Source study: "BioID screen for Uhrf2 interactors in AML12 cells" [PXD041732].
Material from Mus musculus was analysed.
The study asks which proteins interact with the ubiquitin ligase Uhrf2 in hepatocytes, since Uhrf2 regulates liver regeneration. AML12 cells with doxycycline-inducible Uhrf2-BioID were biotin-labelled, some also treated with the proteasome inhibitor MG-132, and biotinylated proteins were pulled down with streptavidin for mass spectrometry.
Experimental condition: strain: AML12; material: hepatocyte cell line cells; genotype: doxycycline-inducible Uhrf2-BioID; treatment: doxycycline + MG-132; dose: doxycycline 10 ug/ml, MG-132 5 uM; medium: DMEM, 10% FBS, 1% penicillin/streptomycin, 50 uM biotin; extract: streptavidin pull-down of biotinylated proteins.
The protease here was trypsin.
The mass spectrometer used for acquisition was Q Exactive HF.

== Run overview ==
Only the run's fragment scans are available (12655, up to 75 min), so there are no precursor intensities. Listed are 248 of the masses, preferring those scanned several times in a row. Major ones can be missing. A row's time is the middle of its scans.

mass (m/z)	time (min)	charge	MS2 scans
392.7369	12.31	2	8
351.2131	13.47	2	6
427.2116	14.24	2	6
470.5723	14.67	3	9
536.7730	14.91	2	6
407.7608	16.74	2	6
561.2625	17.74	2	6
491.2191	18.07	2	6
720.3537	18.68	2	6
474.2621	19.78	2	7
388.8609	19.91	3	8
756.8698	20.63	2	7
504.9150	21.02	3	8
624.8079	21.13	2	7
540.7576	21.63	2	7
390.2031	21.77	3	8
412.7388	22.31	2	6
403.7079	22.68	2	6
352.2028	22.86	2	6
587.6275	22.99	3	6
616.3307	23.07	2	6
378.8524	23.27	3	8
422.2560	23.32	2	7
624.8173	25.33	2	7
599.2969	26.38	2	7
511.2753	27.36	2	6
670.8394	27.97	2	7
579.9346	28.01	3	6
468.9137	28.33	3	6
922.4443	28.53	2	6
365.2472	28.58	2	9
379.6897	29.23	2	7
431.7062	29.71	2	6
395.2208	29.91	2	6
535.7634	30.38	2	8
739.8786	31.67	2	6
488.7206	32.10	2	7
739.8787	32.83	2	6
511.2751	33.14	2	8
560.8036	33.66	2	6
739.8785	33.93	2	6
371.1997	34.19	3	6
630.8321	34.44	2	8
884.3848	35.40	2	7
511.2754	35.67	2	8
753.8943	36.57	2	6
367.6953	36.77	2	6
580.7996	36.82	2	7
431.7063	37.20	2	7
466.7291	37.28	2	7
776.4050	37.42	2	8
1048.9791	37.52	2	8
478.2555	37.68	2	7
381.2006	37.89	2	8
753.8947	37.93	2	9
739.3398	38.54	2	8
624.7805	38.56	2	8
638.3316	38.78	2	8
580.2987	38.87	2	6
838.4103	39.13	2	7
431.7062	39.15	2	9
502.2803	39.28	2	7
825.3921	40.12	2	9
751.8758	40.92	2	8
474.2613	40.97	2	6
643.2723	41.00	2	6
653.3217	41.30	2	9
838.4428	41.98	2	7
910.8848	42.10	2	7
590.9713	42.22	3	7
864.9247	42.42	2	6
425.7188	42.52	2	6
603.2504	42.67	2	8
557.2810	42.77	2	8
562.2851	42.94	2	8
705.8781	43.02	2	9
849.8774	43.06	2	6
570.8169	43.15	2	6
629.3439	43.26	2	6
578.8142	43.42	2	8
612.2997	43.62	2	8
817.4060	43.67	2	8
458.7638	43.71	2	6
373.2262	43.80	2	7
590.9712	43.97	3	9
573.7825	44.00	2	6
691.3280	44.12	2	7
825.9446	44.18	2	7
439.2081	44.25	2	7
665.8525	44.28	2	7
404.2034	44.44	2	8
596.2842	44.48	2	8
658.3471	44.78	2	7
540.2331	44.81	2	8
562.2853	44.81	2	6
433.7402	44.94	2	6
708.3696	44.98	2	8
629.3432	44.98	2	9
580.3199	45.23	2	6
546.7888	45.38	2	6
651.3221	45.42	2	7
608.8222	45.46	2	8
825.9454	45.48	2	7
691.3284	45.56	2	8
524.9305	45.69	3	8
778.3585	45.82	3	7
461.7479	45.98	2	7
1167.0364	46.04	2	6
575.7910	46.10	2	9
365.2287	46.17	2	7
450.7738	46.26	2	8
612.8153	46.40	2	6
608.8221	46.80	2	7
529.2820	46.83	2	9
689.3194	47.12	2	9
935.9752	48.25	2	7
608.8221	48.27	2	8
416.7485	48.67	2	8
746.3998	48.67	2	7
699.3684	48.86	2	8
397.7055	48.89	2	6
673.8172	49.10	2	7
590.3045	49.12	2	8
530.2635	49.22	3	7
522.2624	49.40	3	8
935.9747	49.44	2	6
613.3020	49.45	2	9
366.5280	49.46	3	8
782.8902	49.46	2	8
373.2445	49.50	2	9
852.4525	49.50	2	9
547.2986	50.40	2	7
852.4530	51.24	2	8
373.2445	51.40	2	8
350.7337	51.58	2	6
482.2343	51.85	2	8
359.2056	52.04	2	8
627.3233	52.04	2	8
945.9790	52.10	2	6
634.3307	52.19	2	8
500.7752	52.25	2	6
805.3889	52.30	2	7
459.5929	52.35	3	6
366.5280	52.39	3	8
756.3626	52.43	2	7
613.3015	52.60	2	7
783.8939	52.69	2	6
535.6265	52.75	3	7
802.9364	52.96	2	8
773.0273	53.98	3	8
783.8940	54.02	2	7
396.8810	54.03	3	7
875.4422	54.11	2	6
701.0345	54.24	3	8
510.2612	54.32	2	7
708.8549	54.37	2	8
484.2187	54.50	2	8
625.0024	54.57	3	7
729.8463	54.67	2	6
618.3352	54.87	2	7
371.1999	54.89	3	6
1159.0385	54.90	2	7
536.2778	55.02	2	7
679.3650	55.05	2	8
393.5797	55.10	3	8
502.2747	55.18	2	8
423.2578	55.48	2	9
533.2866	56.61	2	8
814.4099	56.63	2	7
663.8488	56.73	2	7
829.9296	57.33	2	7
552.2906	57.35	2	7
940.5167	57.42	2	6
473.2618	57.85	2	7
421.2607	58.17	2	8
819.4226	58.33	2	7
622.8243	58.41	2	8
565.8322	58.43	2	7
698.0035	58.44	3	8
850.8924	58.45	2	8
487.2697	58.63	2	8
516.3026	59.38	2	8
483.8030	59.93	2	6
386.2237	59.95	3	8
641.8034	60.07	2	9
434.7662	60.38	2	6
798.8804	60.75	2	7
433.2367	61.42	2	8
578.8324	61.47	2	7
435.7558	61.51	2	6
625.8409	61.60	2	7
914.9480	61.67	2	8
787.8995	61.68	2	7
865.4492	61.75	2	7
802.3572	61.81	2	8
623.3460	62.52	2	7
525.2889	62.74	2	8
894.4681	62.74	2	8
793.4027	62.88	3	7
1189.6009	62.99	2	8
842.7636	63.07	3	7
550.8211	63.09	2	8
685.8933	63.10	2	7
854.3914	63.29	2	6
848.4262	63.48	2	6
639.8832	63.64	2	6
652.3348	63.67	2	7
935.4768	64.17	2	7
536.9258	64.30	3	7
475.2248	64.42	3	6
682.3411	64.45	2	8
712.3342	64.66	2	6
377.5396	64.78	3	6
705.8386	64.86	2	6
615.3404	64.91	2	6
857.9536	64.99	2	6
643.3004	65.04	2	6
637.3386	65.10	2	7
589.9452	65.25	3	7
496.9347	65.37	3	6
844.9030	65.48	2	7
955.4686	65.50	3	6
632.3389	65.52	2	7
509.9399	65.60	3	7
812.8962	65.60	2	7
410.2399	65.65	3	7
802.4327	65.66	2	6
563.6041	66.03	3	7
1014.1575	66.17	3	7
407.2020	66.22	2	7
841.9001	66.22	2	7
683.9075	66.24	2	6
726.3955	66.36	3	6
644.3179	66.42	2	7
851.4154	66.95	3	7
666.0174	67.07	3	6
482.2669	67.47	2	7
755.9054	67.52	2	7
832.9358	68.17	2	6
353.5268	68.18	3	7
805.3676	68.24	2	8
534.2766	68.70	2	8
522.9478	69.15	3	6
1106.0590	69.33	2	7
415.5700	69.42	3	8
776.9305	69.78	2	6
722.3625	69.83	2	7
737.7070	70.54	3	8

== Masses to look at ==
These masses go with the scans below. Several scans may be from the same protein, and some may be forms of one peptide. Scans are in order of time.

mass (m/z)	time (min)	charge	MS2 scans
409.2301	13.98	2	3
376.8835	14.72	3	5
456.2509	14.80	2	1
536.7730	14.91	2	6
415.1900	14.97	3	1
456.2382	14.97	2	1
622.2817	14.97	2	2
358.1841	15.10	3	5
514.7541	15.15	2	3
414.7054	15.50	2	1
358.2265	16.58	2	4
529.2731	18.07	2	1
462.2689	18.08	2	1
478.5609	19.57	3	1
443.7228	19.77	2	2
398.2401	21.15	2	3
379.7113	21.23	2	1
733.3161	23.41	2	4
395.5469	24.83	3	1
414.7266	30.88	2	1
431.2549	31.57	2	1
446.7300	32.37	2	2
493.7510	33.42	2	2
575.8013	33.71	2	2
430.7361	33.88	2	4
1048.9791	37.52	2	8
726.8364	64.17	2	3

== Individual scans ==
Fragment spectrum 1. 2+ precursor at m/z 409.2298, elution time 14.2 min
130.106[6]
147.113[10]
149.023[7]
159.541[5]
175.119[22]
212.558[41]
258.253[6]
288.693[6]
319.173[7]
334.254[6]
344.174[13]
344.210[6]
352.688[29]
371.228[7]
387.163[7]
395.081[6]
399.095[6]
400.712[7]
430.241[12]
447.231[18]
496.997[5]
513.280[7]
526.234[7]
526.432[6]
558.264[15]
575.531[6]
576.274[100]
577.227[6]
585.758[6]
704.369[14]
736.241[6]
Assignments: y1 175.119, y3 319.173, y6-NH3^2 344.174, y6^2 352.688, b3 371.228, p-NH3^2 400.712, y4 447.231, y5-H2O 558.264, y5 576.274, y6 704.369
Putative peptide: LKEQGSR
Posterior probability: 80%
Other contenders: IKEQGSR, 20%

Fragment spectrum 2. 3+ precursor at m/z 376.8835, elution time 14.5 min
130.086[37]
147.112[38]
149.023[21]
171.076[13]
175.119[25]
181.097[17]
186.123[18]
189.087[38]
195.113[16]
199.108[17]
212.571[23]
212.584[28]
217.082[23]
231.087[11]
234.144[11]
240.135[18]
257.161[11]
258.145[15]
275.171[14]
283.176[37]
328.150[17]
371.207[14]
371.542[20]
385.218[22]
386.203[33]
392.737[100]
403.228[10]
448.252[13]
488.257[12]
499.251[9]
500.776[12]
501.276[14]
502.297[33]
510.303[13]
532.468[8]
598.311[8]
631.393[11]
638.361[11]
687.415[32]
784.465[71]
Assignments: y1-NH3 130.086, y1 147.112, internal GK 186.123, internal SE-CO 189.087, b2-NH3 199.108, internal SE 217.082, y2-H2O 257.161, y2-NH3 258.145, y2 275.171, internal PGK 283.176, b3-NH3 328.150, p-NH3^3 371.207, y3-H2O 385.218, y3-NH3 386.203, y7^2 392.737, y3 403.228, y8-H2O^2 448.252, b5 499.251, y9^2 500.776, y9^2 isotope 501.276, y4 502.297, internal PGKVQ 510.303, internal PGKVQQ 638.361, y6 687.415, y7 784.465
Putative peptide: KSEPGKVQQK
Posterior probability: 99%

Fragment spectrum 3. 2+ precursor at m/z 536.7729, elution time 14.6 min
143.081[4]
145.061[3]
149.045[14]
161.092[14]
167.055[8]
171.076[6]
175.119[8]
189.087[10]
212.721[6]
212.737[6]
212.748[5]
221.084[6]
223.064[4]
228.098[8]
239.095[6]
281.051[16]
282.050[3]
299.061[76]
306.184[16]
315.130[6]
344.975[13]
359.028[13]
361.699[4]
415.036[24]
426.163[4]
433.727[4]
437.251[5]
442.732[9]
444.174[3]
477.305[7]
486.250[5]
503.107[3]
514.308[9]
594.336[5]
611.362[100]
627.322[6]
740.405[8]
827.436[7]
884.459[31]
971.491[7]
Assignments: internal SG 145.061, a2 161.092, b2-H2O 171.076, y1 175.119, b2 189.087, b3-H2O 228.098, y5^2 306.184, b4-H2O 315.130, y6-H2O^2 361.699, y8-H2O^2 433.727, internal PPNK 437.251, y8^2 442.732, b5-H2O 444.174, y9^2 486.250, y4 514.308, y5-NH3 594.336, y5 611.362, y6 740.405, y7 827.436, y8 884.459, y9 971.491
Putative peptide: TSGSEPPNKR
Posterior probability: 99%

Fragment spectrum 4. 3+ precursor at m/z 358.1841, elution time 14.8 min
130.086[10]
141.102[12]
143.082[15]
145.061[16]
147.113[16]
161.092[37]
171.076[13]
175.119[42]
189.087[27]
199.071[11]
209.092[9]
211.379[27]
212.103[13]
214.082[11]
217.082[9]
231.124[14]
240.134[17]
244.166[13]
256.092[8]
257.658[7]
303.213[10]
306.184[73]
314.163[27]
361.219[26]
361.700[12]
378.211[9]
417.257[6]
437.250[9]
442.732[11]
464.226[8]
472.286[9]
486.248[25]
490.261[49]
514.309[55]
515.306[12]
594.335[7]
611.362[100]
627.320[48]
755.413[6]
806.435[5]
The same neutral mass as scan 3, in a different charge state and at about the same time. Shared peaks include that scan's b2, y1, y4, y5, y5^2, y8^2 and y9^2.
Assignments: internal SG 145.061, a2 161.092, b2-H2O 171.076, y1 175.119, b2 189.087, internal SE-H2O 199.071, internal PN 212.103, internal SE 217.082, y4^2 257.658, y2 303.213, y5^2 306.184, y6-H2O^2 361.700, y3 417.257, internal PPNK 437.250, y8^2 442.732, y9^2 486.248, y4 514.309, y5-NH3 594.335, y5 611.362
Putative peptide: TSGSEPPNKR
Posterior probability: 99%
Probably co-isolated: TSEKHESVR (3+), giving y3 361.219, y4 490.261, y5 627.320, y6 755.413

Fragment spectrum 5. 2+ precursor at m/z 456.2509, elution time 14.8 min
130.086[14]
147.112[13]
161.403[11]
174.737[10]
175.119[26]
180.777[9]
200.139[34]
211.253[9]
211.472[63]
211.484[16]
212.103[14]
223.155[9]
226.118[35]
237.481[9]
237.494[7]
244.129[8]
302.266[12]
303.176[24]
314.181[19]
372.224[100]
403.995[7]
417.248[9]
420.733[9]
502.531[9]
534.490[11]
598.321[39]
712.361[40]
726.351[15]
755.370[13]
Assignments: y1-NH3 130.086, y1 147.112, b2 200.139, internal NP 212.103, internal PQ 226.118, b3 314.181, y3 372.224, y7^2 420.733, y5 598.321, y6 712.361
Putative peptide: AKNPEPQK
Posterior probability: 99%

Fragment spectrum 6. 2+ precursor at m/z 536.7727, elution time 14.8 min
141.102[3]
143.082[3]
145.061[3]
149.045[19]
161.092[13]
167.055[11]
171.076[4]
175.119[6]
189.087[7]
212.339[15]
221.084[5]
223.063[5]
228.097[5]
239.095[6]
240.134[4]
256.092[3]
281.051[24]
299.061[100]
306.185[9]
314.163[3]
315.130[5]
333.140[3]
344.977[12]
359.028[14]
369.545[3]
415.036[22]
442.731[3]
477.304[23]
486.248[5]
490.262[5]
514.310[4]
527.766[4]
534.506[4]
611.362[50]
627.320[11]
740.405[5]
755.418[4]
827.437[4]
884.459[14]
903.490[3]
The same neutral mass as scan 4, in a different charge state and at about the same time. The peaks in common include that scan's b2, y1, y4, y5, y5^2, y8^2 and y9^2.
Assignments: a2 161.092, b2-H2O 171.076, y1 175.119, b2 189.087, b3-H2O 228.097, y5^2 306.185, b4-H2O 315.130, b4 333.140, y8^2 442.731, y9^2 486.248, y4 514.310, p-H2O^2 527.766, y5 611.362, y6 740.405, y7 827.437, y8 884.459
Putative peptide: TSGSEPPNKR
Posterior probability: 99%

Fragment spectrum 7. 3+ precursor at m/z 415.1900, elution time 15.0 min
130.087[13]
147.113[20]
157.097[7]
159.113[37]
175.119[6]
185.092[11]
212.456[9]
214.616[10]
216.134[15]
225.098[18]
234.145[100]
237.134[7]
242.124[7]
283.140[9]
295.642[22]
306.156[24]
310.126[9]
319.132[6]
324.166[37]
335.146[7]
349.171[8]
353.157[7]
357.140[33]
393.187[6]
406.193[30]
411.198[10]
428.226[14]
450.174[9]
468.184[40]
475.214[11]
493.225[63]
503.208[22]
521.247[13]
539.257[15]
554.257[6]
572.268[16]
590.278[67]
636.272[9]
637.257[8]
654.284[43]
Assignments: y1-NH3 130.087, y1 147.113, internal PS-CO 157.097, a2 159.113, internal PS 185.092, y2-H2O 216.134, internal HS 225.098, y2 234.145, internal VH 237.134, y6^2 295.642, b3-H2O 306.156, b6-NH3^2 319.132, b3 324.166, y3 349.171, y7^2 353.157, internal DPSG 357.140, b4-H2O 393.187, y4 406.193, b4 411.198, internal HSQD 468.184, y5-H2O 475.214, y5 493.225, b5-H2O 521.247, b5 539.257, y6-H2O 572.268, y6 590.278, b6-H2O 636.272, b6-NH3 637.257, b6 654.284
Putative peptide: SVHSQDPSGDSK
Posterior probability: 98%

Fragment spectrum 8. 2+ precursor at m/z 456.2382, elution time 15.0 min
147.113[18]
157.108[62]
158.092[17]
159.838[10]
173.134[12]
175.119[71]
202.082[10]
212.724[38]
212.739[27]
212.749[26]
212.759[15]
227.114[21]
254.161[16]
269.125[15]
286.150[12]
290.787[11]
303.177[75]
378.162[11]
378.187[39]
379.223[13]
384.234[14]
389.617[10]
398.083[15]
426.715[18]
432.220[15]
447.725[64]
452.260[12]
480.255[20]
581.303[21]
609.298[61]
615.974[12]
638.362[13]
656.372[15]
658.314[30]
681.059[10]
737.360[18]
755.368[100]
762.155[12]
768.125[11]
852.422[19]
Assignments: y1-H2O 157.108, y1-NH3 158.092, y1 175.119, b2 254.161, y2-NH3 286.150, y2 303.177, y6^2 378.187, y3 432.220, p-NH3^2 447.725, a4 452.260, b4 480.255, a5 581.303, b5 609.298, y5 658.314, b6 737.360, y6 755.368
Putative peptide: RPPEEQR
Posterior probability: 99%

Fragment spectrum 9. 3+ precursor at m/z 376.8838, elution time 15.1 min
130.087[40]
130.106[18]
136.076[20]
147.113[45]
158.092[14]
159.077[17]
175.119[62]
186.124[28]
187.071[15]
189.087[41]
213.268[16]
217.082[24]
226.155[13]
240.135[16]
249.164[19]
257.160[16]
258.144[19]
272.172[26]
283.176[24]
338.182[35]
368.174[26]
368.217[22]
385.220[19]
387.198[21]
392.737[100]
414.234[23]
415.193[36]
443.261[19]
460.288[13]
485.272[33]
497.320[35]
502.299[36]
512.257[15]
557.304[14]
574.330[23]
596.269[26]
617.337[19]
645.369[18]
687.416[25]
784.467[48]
Same precursor as scan 2. The peaks in common include that scan's y1, y4, y6, y7 and y7^2.
Assignments: y1-NH3 130.087, y1 147.113, y2-H2O 257.160, y2-NH3 258.144, internal PGK 283.176, y3-H2O 385.220, y7^2 392.737, y4-NH3 485.272, y4 502.299, y6 687.416, y7 784.467
Putative peptide: KSEPGKVQQK
Posterior probability: 90%

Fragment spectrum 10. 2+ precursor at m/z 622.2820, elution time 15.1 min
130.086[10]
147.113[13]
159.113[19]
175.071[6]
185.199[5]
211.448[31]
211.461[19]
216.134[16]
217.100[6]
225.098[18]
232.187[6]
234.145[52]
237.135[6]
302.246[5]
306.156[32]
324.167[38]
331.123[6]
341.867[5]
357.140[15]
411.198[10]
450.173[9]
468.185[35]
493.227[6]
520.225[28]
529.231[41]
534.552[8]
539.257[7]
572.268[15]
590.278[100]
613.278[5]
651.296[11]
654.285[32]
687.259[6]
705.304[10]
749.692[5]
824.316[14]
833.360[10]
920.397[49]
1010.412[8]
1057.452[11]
The same neutral mass as scan 7, at another charge and at about the same time. Recurring here: that scan's b3, b4, b5, b6, y1, y2, y5 and y6.
Assignments: y1-NH3 130.086, y1 147.113, a2 159.113, y2-H2O 216.134, internal HS 225.098, y2 234.145, internal VH 237.135, b3-H2O 306.156, b3 324.167, internal SQD 331.123, internal DPSG 357.140, b4 411.198, internal HSQD 468.185, y5 493.227, y10-H2O^2 520.225, y10^2 529.231, b5 539.257, y6-H2O 572.268, y6 590.278, p-H2O^2 613.278, b6 654.285, y7 705.304, y8 833.360, y9 920.397, b10 1010.412, y10 1057.452
Putative peptide: SVHSQDPSGDSK
Posterior probability: 99%

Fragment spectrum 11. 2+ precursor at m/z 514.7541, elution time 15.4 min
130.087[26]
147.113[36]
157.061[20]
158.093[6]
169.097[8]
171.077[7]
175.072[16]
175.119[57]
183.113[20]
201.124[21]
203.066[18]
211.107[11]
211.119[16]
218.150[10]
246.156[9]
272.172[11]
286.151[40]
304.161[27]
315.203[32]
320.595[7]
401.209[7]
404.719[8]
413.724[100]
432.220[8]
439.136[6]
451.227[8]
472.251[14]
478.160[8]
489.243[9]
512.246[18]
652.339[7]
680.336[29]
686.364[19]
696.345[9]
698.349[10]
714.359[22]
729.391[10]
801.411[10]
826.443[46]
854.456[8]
Assignments: y1-NH3 130.087, y1 147.113, internal PA 169.097, a2 175.072, y2-NH3 201.124, b2 203.066, y2 218.150, internal ER 286.151, y3 315.203, y7-H2O^2 404.719, y7^2 413.724, internal PERE 512.246, internal PEREPA 680.336, y6 729.391, y7 826.443
Putative peptide: SDPEREPAK
Posterior probability: 99%

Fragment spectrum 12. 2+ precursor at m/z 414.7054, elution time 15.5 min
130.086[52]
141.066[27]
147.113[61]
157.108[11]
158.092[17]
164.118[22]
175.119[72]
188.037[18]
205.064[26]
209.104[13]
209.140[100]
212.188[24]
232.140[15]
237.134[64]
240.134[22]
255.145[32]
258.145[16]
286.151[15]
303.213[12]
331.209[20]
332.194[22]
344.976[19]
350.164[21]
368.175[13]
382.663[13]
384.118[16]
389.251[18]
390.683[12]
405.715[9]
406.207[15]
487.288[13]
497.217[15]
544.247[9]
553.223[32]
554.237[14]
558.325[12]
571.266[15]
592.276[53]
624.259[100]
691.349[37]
Assignments: y1-NH3 130.086, y1 147.113, a2 209.140, b2 237.134, y2-NH3 258.145, y3 332.194, b3-H2O 350.164, b3 368.175, b4 497.217, b5 554.237, y5 592.276, y6 691.349
Putative peptide: HVMEGQK
Posterior probability: 99%

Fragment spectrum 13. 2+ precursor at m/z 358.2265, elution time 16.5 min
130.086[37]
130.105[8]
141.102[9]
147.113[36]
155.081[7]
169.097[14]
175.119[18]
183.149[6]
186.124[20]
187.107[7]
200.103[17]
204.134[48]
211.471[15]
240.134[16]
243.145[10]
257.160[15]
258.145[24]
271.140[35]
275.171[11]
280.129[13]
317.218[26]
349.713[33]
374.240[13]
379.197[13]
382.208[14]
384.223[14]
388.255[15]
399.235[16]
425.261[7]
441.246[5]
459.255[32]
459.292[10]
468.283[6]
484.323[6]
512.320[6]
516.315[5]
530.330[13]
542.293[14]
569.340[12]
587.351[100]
Assignments: y1-NH3 130.086, y1 147.113, b2-NH3 169.097, b2 186.124, y2-NH3 187.107, internal GAA 200.103, y2 204.134, b3-NH3 240.134, b3 257.160, internal GAAA 271.140, y3 317.218, p-NH3^2 349.713, b5-NH3 382.208, y4 388.255, b5 399.235, y5 459.292, a6 484.323, b6 512.320, y6 530.330, b7 569.340, y7 587.351
Putative peptide: KGAAALGK
Posterior probability: 99%

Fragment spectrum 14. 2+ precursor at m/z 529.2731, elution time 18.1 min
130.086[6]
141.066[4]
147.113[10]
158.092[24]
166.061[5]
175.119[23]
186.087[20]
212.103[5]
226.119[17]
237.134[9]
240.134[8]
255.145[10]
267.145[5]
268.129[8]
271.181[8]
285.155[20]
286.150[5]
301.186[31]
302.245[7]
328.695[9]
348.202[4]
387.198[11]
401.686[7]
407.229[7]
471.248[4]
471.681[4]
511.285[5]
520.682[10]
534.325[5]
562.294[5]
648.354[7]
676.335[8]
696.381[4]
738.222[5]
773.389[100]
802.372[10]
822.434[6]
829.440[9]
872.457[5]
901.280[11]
Assignments: a2 158.092, y1 175.119, b2 186.087, internal PN 212.103, b3-H2O 267.145, b3-NH3 268.129, b3 285.155, y7^2 387.198, y5 562.294, y6 676.335, y7 773.389, y8 872.457
Putative peptide: NAVPNSTQAR
Posterior probability: 99%

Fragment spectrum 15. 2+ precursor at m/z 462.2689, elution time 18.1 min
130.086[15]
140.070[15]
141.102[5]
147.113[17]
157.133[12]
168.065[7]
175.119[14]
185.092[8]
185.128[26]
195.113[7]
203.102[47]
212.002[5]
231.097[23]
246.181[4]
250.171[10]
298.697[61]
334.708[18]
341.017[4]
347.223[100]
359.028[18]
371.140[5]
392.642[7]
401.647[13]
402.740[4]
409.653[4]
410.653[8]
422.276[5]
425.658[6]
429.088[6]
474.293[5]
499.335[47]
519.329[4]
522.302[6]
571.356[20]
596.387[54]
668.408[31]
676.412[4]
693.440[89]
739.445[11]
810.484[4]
Assignments: y1 175.119, internal PP 195.113, a2 203.102, b2 231.097, y4^2 250.171, y5^2 298.697, y6^2 347.223, y7-H2O^2 402.740, internal PPVK 422.276, y4 499.335, internal PPPVK 519.329, y5 596.387, y6-NH3 676.412, y6 693.440
Putative peptide: TEPPPVKR
Posterior probability: 98%

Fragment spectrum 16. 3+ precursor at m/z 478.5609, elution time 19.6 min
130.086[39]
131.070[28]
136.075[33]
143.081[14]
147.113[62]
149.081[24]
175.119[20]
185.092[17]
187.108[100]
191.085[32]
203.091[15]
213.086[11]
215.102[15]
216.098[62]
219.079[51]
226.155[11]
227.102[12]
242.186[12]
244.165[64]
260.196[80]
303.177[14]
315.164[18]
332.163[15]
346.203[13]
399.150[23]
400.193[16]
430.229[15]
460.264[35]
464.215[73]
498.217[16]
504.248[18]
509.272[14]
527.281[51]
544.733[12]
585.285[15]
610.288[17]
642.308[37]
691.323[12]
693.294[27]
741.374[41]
Assignments: y1-NH3 130.086, y1 147.113, y3^2 187.108, b2 215.102, y4 430.229, y9^2 504.248, y5-H2O 509.272, y5 527.281, y11^2 610.288, internal PDSQQH 693.294
Putative peptide: DVPDSQQHPGPEK
Posterior probability: 98%

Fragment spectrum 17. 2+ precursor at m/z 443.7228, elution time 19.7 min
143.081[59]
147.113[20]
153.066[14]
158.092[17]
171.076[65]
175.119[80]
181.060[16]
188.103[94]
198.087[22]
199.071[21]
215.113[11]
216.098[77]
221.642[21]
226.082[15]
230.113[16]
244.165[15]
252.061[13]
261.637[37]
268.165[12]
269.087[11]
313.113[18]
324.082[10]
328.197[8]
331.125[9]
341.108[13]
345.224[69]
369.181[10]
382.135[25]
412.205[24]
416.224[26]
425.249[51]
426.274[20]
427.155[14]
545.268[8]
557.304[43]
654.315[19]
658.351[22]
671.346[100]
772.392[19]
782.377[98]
Assignments: y1-NH3 158.092, y1 175.119, a2 188.103, b2-H2O 198.087, b2-NH3 199.071, b2 216.098, y4^2 221.642, internal PGL 268.165, b3-NH3 313.113, y3-NH3 328.197, internal TND 331.125, y3 345.224, y4-NH3 425.249, b4-H2O 427.155, y5 557.304, y6-NH3 654.315, y6 671.346, y7 772.392
Putative peptide: NTNDPGLR
Posterior probability: 99%

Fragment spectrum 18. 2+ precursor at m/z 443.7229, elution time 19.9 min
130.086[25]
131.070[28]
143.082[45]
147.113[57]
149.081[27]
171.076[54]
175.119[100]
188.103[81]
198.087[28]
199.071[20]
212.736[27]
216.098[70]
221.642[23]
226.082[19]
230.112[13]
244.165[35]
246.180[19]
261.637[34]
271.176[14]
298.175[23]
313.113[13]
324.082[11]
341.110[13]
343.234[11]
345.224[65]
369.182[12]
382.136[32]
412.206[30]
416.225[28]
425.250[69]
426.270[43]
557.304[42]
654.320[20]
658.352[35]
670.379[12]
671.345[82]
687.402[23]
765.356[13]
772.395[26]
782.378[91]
Same precursor as scan 17 and at about the same time. Recurring here: scan 17's b2, y1, y3, y4^2, y5, y6 and y7.
Assignments: y1 175.119, a2 188.103, b2-H2O 198.087, b2-NH3 199.071, b2 216.098, y4^2 221.642, y2-NH3 271.176, b3-NH3 313.113, y3 345.224, y4-NH3 425.250, y5 557.304, y6-NH3 654.320, y6 671.345, y7 772.395
Putative peptide: NTNDPGLR
Posterior probability: 99%

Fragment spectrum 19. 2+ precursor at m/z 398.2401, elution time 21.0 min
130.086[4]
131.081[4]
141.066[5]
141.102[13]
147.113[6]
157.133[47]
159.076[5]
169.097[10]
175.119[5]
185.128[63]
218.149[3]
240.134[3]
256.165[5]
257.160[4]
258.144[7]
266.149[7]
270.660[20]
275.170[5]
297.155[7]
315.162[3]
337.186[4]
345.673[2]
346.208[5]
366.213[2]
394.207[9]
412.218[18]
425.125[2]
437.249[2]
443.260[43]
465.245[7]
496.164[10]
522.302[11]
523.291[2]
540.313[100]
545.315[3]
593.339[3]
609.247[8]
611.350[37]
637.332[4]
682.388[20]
Assignments: y1-NH3 130.086, internal AP-CO 141.102, y1 147.113, a2 157.133, internal AP 169.097, b2 185.128, internal AAP 240.134, b3 256.165, y2-H2O 257.160, y2-NH3 258.144, internal APP 266.149, y5^2 270.660, y2 275.170, internal PAQ 297.155, internal AAPP 337.186, y3 346.208, internal PPAQ 394.207, y4 443.260, y5-NH3 523.291, y5 540.313, y6 611.350, y7 682.388
Putative peptide: LAAPPAQK
Posterior probability: 99%

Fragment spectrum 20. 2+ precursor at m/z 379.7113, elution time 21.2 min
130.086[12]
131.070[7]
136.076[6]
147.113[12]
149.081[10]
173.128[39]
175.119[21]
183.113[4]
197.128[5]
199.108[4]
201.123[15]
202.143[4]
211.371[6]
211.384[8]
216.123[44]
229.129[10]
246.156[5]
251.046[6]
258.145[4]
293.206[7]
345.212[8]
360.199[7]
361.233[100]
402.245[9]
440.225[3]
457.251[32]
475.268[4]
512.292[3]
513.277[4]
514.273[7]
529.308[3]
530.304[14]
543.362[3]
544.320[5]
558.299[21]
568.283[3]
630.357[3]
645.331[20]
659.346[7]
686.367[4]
Assignments: a2 173.128, y1 175.119, b2-H2O 183.113, b2 201.123, y4^2 229.129, y2 246.156, y3 360.199, y4-NH3 440.225, y4 457.251, y5 558.299
Putative peptide: SLTPNAR
Posterior probability: 98%

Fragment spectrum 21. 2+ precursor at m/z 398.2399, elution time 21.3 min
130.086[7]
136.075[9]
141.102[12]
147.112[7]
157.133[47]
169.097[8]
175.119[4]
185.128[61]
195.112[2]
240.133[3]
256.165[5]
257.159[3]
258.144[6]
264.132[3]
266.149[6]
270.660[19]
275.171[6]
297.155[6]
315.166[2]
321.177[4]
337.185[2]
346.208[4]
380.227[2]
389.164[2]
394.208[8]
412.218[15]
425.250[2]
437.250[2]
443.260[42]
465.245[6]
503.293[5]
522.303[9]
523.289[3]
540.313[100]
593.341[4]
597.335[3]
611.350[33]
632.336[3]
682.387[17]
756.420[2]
Same precursor as scan 19 and at about the same time. The peaks in common include that scan's y1, y2, y3, y4, y5, y5^2, y6 and y7.
Assignments: y1-NH3 130.086, internal AP-CO 141.102, y1 147.112, a2 157.133, internal AP 169.097, b2 185.128, internal PP 195.112, internal AAP 240.133, b3 256.165, y2-H2O 257.159, y2-NH3 258.144, internal APP 266.149, y5^2 270.660, y2 275.171, internal PAQ 297.155, internal AAPP 337.185, y3 346.208, internal PPAQ 394.208, y4-H2O 425.250, y4 443.260, b6-H2O 503.293, y5-NH3 523.289, y5 540.313, y6 611.350, b7-NH3 632.336, y7 682.387
Putative peptide: LAAPPAQK
Posterior probability: 99%

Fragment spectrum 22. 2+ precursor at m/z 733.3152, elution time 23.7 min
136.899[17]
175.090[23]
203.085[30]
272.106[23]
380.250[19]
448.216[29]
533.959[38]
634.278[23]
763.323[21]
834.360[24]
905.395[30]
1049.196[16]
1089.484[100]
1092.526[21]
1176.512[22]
Assignments: a2 175.090, b2 203.085, b3-H2O 272.106, y4 448.216, y6 634.278, y7 763.323, y8 834.360, y9 905.395, y11 1089.484, y12 1176.512
Putative peptide: MASSPSAAEADGESR
Posterior probability: 99%

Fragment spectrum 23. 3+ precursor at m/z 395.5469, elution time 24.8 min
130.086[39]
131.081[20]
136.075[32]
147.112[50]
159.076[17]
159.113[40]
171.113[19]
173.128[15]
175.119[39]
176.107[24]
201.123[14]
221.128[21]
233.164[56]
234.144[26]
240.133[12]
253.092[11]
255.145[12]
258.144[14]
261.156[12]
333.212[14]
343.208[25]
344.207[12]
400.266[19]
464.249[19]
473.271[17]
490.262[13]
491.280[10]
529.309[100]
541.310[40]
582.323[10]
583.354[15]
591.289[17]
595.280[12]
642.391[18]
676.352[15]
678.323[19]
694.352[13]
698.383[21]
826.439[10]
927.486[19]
Assignments: y1-NH3 130.086, a2 131.081, y1 147.112, b2 159.076, y2 234.144, b3-H2O 240.133, b3 258.144, y3 333.212, y8^2 464.249, y5 583.354, y6 698.383, y7 826.439, y8 927.486
Putative peptide: ASVTQDHIVSK
Posterior probability: 99%

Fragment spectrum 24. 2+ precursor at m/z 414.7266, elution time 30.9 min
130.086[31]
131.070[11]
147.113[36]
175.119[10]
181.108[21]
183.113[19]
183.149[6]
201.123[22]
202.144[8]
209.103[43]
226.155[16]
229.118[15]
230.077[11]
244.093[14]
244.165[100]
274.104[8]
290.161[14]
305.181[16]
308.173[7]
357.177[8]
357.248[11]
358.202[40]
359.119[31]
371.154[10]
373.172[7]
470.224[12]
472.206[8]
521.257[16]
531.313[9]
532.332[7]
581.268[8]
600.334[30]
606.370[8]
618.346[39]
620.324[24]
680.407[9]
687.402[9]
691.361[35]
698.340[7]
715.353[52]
Assignments: y1-NH3 130.086, y1 147.113, a2 201.123, y2-H2O 226.155, b2 229.118, y2 244.165, internal NEL 357.177, y3 357.248, internal DNE 359.119, b4 472.206, y5 600.334, y6-NH3 698.340
Putative peptide: LDNELPK
Posterior probability: 99%
Probably co-isolated: HAVSEGTK (2+), giving b2 209.103, y3 305.181, b3 308.173, y5 521.257, b6 581.268, y6 620.324, y7 691.361

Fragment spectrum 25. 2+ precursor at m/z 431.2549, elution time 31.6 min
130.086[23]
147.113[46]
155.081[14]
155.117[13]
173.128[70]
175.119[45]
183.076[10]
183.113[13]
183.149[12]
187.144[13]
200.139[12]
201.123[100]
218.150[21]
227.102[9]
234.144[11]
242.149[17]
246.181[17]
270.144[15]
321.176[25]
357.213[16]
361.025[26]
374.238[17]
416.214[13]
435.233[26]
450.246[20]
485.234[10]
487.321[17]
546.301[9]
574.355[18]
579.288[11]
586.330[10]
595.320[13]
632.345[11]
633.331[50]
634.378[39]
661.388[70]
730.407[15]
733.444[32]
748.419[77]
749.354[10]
Assignments: y1-NH3 130.086, y1 147.113, a2 173.128, b2-H2O 183.113, b2 201.123, internal IQ 242.149, y2 246.181, b3-H2O 270.144, y3-NH3 357.213, y3 374.238, internal SSIQ 416.214, y4 487.321, y5 574.355, y6 661.388, y7-H2O 730.407, y7 748.419
Putative peptide: LSSSIQVK
Posterior probability: 99%

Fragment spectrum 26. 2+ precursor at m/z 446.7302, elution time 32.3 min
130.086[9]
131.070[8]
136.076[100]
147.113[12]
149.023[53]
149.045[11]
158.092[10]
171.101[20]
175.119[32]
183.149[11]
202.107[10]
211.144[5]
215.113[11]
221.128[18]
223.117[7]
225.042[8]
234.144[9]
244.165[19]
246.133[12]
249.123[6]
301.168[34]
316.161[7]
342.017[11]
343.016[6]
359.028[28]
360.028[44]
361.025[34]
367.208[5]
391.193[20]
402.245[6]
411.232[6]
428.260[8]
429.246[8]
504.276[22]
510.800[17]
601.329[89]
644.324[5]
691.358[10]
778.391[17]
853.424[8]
Assignments: immonium Y 136.076, y1-NH3 158.092, y1 175.119, internal PL-CO 183.149, internal PL 211.144, y5^2 301.168, y3 391.193, y4 504.276, y5 601.329
Putative peptide: AGYPLSER
Posterior probability: 99%

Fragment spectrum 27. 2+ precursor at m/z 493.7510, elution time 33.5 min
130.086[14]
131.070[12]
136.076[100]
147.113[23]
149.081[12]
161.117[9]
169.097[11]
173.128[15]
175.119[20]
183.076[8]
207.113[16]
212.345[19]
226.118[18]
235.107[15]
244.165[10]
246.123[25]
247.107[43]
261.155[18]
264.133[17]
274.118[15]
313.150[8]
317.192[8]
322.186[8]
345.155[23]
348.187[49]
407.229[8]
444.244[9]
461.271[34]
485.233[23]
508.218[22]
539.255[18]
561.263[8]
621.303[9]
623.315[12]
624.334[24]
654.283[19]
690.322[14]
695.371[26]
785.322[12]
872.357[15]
Assignments: y1-NH3 130.086, immonium Y 136.076, y1 147.113, internal YA-CO 207.113, internal YA 235.107, y2 261.155, a2 264.133, b2-H2O 274.118, b3-H2O 345.155, y3 348.187, y4-NH3 444.244, y4 461.271, p-NH3^2 485.233, b4-H2O 508.218, b5-H2O 621.303, y5 624.334, y6 695.371
Putative peptide: QYAYLSNK
Posterior probability: 99%

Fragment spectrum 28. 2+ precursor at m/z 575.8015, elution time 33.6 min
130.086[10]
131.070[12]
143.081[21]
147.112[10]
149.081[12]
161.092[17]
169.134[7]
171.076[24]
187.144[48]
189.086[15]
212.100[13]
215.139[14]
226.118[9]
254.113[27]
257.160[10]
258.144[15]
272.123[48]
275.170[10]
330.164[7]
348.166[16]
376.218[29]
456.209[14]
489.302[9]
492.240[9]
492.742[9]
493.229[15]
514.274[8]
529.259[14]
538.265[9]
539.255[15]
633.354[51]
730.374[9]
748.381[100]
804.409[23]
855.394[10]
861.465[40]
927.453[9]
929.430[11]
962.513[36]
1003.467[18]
Assignments: y1-NH3 130.086, y1 147.112, a2 161.092, b2-H2O 171.076, internal TL-CO 187.144, b2 189.086, internal TL 215.139, y2-H2O 257.160, y2-NH3 258.144, b3-H2O 272.123, y2 275.170, internal TLD 330.164, y3 376.218, y4 489.302, y6 633.354, y7-H2O 730.374, y7 748.381, y8 861.465, y9 962.513
Putative peptide: STTLDGSLTQK
Posterior probability: 99%

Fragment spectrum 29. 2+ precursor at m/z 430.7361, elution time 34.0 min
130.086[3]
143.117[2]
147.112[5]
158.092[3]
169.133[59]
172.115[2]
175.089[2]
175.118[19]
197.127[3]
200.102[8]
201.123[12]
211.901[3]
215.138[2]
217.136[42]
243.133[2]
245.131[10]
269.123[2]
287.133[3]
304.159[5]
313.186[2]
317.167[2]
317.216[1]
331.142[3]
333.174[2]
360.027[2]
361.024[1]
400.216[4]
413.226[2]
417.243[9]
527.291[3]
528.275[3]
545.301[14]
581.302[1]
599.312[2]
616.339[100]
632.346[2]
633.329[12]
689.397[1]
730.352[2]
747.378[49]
Assignments: y1-NH3 158.092, y1 175.118, internal AQ 200.102, internal IE-CO 215.138, a2 217.136, internal IE 243.133, b2 245.131, y2-NH3 287.133, y2 304.159, internal AQI 313.186, internal MAQ 331.142, y3-NH3 400.216, y3 417.243, y4-H2O 527.291, y4-NH3 528.275, y4 545.301, y5-NH3 599.312, y5 616.339, y6-NH3 730.352, y6 747.378
Putative peptide: IMAQIER
Posterior probability: 99%

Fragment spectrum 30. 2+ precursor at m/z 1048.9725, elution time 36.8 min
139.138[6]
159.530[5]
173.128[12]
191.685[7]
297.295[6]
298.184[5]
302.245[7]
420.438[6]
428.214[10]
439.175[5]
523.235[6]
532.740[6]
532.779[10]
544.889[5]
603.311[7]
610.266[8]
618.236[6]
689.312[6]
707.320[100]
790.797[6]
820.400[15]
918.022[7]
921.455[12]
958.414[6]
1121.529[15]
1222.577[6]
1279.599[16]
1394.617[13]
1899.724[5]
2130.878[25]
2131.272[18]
Assignments: a2 173.128, b5-H2O 428.214, y5 523.235, y6 610.266, y7-H2O 689.312, y7 707.320, y8 820.400, y9 921.455, b10-H2O 958.414, y11 1121.529, y12 1222.577, y13 1279.599, y14 1394.617
Putative peptide: SISGTEQDGTAETLPSSSSDK
Posterior probability: 90%

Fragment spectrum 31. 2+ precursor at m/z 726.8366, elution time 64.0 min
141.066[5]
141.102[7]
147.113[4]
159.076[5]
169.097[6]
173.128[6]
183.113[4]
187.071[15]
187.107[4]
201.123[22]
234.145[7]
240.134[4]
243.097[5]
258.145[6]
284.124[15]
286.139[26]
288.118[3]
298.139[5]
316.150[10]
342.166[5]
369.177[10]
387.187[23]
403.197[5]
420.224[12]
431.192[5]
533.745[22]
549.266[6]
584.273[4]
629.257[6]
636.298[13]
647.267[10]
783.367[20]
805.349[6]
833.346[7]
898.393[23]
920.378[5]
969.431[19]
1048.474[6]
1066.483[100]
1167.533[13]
Assignments: no assignments
Putative peptide: not identified

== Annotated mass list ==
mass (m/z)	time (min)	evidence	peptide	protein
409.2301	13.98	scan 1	LKEQGSR (I or L uncertain)	Smarca5 (or a close relative)
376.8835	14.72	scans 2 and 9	KSEPGKVQQK	Pold3
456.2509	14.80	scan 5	AKNPEPQK	Ankrd11
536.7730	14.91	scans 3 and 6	TSGSEPPNKR	Zbtb33
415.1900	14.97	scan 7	SVHSQDPSGDSK	Zbtb33
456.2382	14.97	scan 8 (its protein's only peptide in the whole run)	RPPEEQR	Elob (rests on one peptide)
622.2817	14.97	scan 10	SVHSQDPSGDSK	Zbtb33
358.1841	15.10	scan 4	TSGSEPPNKR	Zbtb33
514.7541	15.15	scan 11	SDPEREPAK	Ankrd11
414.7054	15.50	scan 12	HVMEGQK	Zbtb33
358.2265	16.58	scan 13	KGAAALGK	Pold3
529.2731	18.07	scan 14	NAVPNSTQAR	Isg20l2
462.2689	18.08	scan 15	TEPPPVKR	Pold3
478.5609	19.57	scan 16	DVPDSQQHPGPEK	Brd4
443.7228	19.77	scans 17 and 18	NTNDPGLR	Zbtb33
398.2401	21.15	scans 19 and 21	LAAPPAQK	Pold3
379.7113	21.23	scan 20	SLTPNAR	Orc2
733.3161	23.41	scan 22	MASSPSAAEADGESR	Cdca2
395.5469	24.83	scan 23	ASVTQDHIVSK	Cdca2
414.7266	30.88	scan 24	LDNELPK	Zbtb33
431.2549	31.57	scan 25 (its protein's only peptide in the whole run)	LSSSIQVK	Eaf1 (rests on one peptide)
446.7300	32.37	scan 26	AGYPLSER	Ankrd11
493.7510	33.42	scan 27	QYAYLSNK	Zbtb33
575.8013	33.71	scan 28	STTLDGSLTQK	Zbtb33
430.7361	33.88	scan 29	IMAQIER	Smarca5 (or a close relative)
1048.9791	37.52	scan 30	SISGTEQDGTAETLPSSSSDK	Zbtb33
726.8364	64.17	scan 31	unlabelled	-

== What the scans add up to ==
- Scans 1 and 29: 2 peptides of SWI/SNF-related matrix-associated actin-dependent regulator of chromatin subfamily A member 5 (Smarca5, Q91ZW3). These scans cover residues 494-500 and 899-905 of its 1051 residues. Each could also come from a close relative.
- Scans 2, 9, 13, 15, 19 and 21: 4 peptides of DNA polymerase delta subunit 3 (Pold3, Q9EQ28). These scans cover residues 273-280, 285-294, 363-370 and 441-448 of its 462 residues.
- Scans 3, 4, 6, 7, 10, 12, 17, 18, 24, 27, 28 and 30: 8 peptides of Transcriptional regulator Kaiso (Zbtb33, Q8BN78). These scans cover residues 125-145, 362-372, 396-403, 406-412, 457-473, 569-580 and 594-601 of its 671 residues.
- Scans 5, 11 and 26: 3 peptides of Ankyrin repeat domain-containing protein 11 (Ankrd11, E9Q4F7). These scans cover residues 107-114, 331-338 and 1429-1437 of its 2643 residues.
- Scans 22 and 23: 2 peptides of Cell division cycle-associated protein 2 (Cdca2, Q14B71). These scans cover residues 162-176 and 695-705 of its 982 residues.